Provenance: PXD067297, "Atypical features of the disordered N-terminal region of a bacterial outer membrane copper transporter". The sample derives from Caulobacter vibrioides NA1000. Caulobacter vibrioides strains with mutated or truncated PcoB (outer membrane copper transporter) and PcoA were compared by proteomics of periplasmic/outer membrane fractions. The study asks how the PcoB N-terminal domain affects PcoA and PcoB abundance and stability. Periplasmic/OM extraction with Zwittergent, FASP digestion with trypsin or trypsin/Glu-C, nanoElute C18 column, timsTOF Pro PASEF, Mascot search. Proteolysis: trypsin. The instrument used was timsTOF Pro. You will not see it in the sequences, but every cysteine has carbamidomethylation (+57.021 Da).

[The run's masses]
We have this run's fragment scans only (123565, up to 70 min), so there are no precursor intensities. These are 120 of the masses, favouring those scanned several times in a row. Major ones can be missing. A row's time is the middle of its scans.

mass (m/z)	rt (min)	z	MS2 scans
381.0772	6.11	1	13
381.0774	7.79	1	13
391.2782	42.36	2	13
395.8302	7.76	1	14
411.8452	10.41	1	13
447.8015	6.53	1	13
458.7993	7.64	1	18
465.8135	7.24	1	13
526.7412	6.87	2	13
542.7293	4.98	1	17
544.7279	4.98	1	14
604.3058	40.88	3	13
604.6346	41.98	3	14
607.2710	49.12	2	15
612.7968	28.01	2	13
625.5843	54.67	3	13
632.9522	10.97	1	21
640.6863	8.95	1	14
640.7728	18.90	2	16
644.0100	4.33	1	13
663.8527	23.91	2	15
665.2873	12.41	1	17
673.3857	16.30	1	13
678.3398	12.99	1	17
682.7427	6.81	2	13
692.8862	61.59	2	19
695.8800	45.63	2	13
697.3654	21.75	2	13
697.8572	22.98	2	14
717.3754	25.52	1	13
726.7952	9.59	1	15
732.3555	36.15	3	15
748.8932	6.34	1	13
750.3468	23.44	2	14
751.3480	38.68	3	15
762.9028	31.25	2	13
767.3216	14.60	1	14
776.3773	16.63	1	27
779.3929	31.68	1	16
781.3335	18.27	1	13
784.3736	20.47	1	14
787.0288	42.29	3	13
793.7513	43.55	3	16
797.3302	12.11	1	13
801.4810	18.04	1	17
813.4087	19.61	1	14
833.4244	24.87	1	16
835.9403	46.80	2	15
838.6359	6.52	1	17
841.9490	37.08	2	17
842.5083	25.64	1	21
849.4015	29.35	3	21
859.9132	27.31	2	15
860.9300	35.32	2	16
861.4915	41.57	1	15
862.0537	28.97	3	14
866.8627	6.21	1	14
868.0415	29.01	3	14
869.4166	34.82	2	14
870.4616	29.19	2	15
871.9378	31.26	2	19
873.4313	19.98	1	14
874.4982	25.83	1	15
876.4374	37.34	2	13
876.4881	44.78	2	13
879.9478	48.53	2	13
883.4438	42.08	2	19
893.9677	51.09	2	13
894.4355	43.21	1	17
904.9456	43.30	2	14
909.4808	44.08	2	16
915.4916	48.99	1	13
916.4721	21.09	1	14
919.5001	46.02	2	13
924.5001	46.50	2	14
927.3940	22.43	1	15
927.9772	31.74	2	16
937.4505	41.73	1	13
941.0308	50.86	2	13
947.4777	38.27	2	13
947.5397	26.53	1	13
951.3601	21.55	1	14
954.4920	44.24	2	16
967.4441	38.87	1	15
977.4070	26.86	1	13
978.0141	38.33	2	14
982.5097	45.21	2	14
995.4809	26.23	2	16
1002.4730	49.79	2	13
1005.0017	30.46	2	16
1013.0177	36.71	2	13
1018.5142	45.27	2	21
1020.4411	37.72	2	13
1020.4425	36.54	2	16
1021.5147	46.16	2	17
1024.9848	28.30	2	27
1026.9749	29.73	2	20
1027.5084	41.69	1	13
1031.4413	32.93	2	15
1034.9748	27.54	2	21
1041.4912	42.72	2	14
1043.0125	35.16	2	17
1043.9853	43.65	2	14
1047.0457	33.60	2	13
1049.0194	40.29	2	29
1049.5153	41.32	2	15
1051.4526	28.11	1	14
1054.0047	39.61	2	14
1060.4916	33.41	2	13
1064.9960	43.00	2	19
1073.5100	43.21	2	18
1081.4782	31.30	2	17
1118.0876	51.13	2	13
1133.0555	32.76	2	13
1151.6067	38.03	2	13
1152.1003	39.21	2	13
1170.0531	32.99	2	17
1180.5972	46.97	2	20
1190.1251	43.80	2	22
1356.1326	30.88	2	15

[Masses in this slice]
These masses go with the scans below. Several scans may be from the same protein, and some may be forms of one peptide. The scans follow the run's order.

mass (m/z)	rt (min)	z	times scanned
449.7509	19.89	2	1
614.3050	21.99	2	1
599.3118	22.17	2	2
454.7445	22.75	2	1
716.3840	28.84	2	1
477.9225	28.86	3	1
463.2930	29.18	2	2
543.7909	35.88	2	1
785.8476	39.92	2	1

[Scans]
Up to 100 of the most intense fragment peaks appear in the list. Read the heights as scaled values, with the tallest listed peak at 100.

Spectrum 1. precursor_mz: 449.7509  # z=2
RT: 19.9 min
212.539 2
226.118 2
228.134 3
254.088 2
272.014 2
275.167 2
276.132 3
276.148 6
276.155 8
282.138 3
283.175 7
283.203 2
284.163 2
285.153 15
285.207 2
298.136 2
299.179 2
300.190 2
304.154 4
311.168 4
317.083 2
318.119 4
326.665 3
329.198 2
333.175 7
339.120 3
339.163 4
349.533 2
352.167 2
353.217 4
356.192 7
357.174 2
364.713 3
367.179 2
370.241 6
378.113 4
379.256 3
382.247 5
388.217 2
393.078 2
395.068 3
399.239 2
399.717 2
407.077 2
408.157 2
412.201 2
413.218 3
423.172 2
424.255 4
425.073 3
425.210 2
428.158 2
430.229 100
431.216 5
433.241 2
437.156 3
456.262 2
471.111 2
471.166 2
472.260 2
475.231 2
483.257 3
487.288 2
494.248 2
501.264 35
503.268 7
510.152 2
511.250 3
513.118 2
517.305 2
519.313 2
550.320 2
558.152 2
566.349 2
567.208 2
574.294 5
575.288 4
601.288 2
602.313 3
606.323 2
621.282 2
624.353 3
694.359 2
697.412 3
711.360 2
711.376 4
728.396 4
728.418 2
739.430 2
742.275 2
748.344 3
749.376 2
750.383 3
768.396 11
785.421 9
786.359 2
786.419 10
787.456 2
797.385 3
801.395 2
Fragment assignments:
y4: 430.23
y5: 501.26
b3: 285.15
y8-NH3: 768.40
y8: 785.42
y2: 276.16
y3: 333.18
y7-NH3^2+: 356.19
internal-PGK: 283.18
y7: 728.40
y5-H2O: 483.26
internal-NL: 228.13
internal-APG: 226.12
y7-NH3: 711.36
b7-NH3: 606.32
Call: IGNLAPGKE
Probability correct: 99%
Protein: Guanine deaminase (CCNA_02699, A0A0H3CCV3)

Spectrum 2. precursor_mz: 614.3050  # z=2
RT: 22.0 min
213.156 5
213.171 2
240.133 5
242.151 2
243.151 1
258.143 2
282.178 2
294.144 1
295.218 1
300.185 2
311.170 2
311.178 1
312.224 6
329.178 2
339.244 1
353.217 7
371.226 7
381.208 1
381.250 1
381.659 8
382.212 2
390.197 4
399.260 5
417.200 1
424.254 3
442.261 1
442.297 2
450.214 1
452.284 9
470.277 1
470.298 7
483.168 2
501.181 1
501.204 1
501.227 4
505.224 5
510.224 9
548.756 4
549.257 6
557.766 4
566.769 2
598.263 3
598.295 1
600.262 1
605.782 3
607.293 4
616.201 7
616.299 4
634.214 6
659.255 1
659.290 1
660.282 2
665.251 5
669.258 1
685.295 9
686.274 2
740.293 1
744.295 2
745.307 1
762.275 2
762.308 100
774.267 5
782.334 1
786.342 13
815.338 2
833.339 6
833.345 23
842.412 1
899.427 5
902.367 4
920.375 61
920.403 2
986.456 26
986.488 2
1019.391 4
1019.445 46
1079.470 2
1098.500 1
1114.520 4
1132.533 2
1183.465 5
Fragment assignments:
y9: 986.46
y7: 786.34
y6: 685.30
y10-NH3^2+: 549.26
y8: 899.43
y10^2+: 557.77
y10: 1114.52
y10-H2O^2+: 548.76
y5: 598.26
b4-H2O: 424.25
precursor-NH3^2+: 605.78
b2: 242.15
b3-H2O: 311.17
b3: 329.18
y3: 381.21
b4: 442.26
y8^2+: 450.21
Call: IQSLTSGCAYK
Probability correct: 99%
Protein: Tat pathway signal sequence domain protein (CCNA_03909, A0A0H3ID02)

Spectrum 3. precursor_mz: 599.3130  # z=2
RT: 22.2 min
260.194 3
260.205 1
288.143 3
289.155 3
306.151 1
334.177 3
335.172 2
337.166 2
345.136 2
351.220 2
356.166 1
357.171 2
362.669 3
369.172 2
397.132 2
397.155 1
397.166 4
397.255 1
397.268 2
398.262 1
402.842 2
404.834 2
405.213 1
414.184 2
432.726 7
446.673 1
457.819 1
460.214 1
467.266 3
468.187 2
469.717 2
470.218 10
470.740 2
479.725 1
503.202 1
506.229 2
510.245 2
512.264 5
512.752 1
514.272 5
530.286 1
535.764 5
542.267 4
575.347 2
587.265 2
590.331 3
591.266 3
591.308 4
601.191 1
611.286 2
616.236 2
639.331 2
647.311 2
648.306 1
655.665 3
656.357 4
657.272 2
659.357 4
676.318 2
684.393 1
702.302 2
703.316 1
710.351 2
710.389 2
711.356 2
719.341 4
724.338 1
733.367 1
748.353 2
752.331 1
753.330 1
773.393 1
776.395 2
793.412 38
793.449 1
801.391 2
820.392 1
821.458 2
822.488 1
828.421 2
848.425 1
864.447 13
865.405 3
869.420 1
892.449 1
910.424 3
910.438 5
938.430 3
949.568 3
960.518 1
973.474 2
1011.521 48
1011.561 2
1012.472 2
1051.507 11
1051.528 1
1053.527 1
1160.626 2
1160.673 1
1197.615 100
Fragment assignments:
precursor: 1197.62
y8: 1011.52
y6: 793.41
y7: 864.45
b9: 1051.51
y7^2+: 432.73
a8: 910.44
y5: 656.36
internal-HCV: 397.17
b5: 542.27
y2: 260.19
b3: 334.18
b8: 938.43
b8^2+: 469.72
y6-NH3: 776.40
internal-CVHL: 510.25
b6: 702.30
y5-NH3: 639.33
b4: 405.21
y3: 397.26
Call: SVFAHCVHLK
Probability correct: 99%
Protein: Guanine deaminase (CCNA_02699, A0A0H3CCV3)

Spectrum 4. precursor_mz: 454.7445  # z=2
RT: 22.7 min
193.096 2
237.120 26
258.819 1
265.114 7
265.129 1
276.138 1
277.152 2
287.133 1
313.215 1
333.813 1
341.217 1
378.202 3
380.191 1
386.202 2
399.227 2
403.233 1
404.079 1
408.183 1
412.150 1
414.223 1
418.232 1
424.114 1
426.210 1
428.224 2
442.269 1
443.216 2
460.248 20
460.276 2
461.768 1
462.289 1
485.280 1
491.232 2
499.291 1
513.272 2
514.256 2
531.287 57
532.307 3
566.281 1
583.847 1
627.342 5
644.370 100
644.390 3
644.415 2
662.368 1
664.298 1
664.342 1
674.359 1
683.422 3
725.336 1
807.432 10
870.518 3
Fragment assignments:
y6: 644.37
y5: 531.29
a2: 237.12
y4: 460.25
y7: 807.43
b2: 265.11
y6-NH3: 627.34
b3: 378.20
y3-NH3: 386.20
internal-YL: 277.15
y5-H2O: 513.27
y5-NH3: 514.26
y3: 403.23
y2-NH3: 287.13
internal-LAGV: 341.22
Call: TYLAGVER
Probability correct: 99%
Protein: Guanine deaminase (CCNA_02699, A0A0H3CCV3)

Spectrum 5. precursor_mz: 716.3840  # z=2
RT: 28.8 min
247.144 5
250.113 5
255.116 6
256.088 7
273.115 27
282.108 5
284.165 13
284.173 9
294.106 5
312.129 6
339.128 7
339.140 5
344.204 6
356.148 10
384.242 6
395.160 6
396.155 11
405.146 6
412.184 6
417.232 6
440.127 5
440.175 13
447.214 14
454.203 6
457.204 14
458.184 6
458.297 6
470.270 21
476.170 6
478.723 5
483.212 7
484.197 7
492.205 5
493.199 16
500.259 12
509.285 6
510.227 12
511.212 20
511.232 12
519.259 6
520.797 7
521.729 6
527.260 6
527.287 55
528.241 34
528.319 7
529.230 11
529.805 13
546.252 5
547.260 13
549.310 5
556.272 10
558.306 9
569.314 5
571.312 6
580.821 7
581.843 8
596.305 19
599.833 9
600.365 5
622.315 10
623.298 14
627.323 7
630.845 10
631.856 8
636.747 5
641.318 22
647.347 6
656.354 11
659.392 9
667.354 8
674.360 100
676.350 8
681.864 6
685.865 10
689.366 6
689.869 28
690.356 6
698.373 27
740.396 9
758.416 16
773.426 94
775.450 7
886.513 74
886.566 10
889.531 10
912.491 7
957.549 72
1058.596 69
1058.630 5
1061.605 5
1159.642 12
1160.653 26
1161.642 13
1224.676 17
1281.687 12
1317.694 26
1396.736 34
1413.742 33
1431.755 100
Fragment assignments:
precursor: 1431.76
y6: 674.36
y7: 773.43
y8: 886.51
y9: 957.55
y10: 1058.60
y5: 527.29
b6-H2O: 528.24
b3: 273.12
y13: 1317.69
b7-H2O: 641.32
y4: 470.27
b8: 758.42
b5-H2O: 457.20
y10^2+: 529.81
y11: 1159.64
y6-H2O: 656.35
b6-NH3: 529.23
y12^2+: 630.85
y2: 284.17
b8-H2O: 740.40
y10-H2O^2+: 520.80
b3-NH3: 256.09
b5-NH3: 458.18
y5-H2O: 509.29
y11-H2O^2+: 571.31
internal-VF: 247.14
b6: 546.25
Call: NGTTTALVFGSVHK
Probability correct: 99%
Protein: Guanine deaminase (CCNA_02699, A0A0H3CCV3)

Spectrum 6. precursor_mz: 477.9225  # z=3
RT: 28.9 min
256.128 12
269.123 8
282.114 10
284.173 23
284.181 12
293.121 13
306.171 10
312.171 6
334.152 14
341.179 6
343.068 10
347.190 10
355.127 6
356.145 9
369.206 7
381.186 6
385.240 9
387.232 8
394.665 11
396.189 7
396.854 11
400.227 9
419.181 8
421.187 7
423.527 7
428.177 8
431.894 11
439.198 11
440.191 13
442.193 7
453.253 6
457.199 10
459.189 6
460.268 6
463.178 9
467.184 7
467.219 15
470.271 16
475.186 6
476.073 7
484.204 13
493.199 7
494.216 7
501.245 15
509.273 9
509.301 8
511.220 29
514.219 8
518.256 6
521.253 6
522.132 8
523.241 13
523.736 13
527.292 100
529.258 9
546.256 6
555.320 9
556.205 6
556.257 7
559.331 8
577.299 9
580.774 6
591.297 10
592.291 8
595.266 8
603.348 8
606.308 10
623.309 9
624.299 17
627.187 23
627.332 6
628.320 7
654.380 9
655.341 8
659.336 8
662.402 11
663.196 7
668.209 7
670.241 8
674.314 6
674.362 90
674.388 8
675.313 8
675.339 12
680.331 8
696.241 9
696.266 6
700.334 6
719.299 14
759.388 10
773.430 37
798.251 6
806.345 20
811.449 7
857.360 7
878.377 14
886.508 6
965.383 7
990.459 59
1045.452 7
Same neutral mass as scan 5, in a different charge state and at about the same time. The peaks in common include that scan's b6, y2, y4, y5, y6, y7 and y8.
Fragment assignments:
y5: 527.29
y6: 674.36
y7: 773.43
y2: 284.17
y4: 470.27
b5-H2O: 457.20
b7: 659.34
y4-NH3: 453.25
y8: 886.51
a6: 518.26
internal-GSVH: 381.19
b6: 546.26
Call: NGTTTALVFGSVHK
Probability correct: 90%
Protein: Guanine deaminase (CCNA_02699, A0A0H3CCV3)

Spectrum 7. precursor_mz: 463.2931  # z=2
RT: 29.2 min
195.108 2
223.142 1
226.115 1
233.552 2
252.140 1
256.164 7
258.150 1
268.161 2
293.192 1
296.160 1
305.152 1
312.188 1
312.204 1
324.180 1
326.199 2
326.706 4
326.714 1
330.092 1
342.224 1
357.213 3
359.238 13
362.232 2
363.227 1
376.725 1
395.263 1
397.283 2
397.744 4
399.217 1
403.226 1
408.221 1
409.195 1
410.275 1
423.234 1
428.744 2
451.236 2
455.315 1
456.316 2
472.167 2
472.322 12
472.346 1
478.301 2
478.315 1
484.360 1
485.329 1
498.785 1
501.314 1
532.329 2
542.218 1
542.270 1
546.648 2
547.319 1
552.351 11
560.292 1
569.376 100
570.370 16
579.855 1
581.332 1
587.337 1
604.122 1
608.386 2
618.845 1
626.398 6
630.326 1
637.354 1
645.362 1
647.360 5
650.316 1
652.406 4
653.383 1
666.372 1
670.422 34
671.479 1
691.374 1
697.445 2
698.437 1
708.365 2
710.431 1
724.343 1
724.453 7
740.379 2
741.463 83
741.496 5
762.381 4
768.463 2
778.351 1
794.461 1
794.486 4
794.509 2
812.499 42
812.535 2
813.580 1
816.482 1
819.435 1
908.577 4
Fragment assignments:
y5: 569.38
y7: 741.46
y8: 812.50
y6: 670.42
y3: 359.24
y4: 472.32
y5-NH3: 552.35
b3: 256.16
y8-H2O: 794.49
y6-H2O: 652.41
y8-H2O^2+: 397.74
b4: 357.21
y7-H2O^2+: 362.23
y6-H2O^2+: 326.71
internal-PLIA: 395.26
Call: LAATPLIAR
Probability correct: 99%
Protein: Guanine deaminase (CCNA_02699, A0A0H3CCV3)

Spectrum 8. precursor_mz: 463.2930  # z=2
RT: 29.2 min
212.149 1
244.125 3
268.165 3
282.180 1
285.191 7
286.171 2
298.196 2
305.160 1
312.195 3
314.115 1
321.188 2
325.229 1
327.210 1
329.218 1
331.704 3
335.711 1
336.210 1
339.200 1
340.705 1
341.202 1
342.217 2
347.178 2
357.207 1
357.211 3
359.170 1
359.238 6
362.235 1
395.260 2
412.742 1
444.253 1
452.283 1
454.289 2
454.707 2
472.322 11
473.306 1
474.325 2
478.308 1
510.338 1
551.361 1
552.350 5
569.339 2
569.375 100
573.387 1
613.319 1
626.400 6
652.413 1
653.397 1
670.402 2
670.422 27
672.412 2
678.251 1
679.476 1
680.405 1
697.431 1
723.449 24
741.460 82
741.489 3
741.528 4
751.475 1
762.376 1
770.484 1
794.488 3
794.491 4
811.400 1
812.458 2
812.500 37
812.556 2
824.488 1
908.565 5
Same precursor as scan 7 and at about the same time. Recurring here: scan 7's b4, y3, y4, y5, y6, y7 and y8.
Fragment assignments:
y5: 569.38
y7: 741.46
y8: 812.50
y6: 670.42
y7-H2O: 723.45
y4: 472.32
y5^2+: 285.19
y3: 359.24
y5-NH3: 552.35
b4: 357.21
y8-H2O: 794.49
internal-PLIA: 395.26
precursor-H2O^2+: 454.29
y6-NH3: 653.40
b8: 751.48
b4-H2O: 339.20
y6-H2O: 652.41
a4: 329.22
y6^2+: 335.71
Call: LAATPLIAR
Probability correct: 99%
Protein: Guanine deaminase (CCNA_02699, A0A0H3CCV3)

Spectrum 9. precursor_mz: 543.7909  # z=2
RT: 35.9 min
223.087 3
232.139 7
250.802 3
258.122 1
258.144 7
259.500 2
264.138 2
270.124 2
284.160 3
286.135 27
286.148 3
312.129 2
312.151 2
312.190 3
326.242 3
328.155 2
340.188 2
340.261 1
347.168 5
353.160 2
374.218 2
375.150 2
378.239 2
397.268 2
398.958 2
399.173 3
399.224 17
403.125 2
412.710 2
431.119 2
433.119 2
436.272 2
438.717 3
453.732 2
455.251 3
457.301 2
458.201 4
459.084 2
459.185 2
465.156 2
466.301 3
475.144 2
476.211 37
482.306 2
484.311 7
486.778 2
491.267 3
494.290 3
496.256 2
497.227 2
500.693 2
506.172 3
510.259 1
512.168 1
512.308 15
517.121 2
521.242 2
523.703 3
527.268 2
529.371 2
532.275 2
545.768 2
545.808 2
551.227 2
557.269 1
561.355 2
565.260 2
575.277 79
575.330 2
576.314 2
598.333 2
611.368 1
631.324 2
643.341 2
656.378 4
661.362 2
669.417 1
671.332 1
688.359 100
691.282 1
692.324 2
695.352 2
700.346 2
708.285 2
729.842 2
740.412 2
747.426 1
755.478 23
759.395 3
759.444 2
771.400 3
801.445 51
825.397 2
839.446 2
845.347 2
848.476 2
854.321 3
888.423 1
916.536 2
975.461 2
Fragment assignments:
y6: 688.36
y5: 575.28
y7: 801.45
y4: 476.21
b3: 286.14
b4: 399.22
b5: 512.31
y2: 232.14
a3: 258.14
a5: 484.31
y3: 347.17
y4-H2O: 458.20
internal-LLV: 326.24
b5-H2O: 494.29
y4-NH3: 459.19
b7: 740.41
y5-H2O: 557.27
b6: 611.37
internal-LLL: 340.26
y6-NH3: 671.33
Call: DGLLLVEDGR
Probability correct: 99%
Protein: Guanine deaminase (CCNA_02699, A0A0H3CCV3)

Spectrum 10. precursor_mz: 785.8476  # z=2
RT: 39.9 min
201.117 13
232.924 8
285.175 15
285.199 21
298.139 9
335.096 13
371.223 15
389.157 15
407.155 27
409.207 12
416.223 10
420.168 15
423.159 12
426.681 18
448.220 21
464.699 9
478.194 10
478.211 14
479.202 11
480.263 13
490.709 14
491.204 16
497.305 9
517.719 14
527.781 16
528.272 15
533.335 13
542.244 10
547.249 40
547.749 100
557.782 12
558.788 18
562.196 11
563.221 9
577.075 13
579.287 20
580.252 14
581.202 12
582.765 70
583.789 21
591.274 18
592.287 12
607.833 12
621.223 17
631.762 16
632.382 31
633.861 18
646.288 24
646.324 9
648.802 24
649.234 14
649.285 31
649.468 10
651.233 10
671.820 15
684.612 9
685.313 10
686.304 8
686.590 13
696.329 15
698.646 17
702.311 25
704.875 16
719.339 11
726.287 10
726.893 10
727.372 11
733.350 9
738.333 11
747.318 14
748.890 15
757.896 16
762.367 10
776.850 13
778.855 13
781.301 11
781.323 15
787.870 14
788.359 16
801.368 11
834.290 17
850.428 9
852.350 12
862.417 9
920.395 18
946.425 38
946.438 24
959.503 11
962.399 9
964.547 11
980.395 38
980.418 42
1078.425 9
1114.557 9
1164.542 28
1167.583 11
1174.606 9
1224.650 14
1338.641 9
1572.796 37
Fragment assignments:
b9: 980.42
b11: 1164.54
y4: 407.16
y7-NH3: 702.31
y6: 591.27
b7: 781.32
precursor-H2O^2+: 776.85
b8: 852.35
y7: 719.34
y5: 478.19
b9-H2O: 962.40
Call: FAISCSDAQLAMAGE
Probability correct: 80%
Next best: another sequence or form (confidence 20%)
Protein: Guanine deaminase (CCNA_02699, A0A0H3CCV3), if the peptide is right

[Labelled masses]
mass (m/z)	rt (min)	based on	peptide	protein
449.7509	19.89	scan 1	IGNLAPGKE	Guanine deaminase (A0A0H3CCV3)
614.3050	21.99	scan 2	IQSLTSGCAYK	Tat pathway signal sequence domain protein (A0A0H3ID02)
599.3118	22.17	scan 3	SVFAHCVHLK	Guanine deaminase (A0A0H3CCV3)
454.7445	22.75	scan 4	TYLAGVER	Guanine deaminase (A0A0H3CCV3)
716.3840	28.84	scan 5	NGTTTALVFGSVHK	Guanine deaminase (A0A0H3CCV3)
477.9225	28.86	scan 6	NGTTTALVFGSVHK	Guanine deaminase (A0A0H3CCV3)
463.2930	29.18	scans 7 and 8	LAATPLIAR	Guanine deaminase (A0A0H3CCV3)
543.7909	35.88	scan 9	DGLLLVEDGR	Guanine deaminase (A0A0H3CCV3)
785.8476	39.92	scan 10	FAISCSDAQLAMAGE (uncertain)	Guanine deaminase (A0A0H3CCV3), if the peptide is right

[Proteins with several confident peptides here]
- Scans 1, 3, 4, 5, 6, 7, 8 and 9: 6 peptides of Guanine deaminase (CCNA_02699, A0A0H3CCV3). These scans cover residues 28-37, 123-136, 262-271, 367-375, 383-391 and 418-425 of its 428 residues. Scan 10 may belong here too.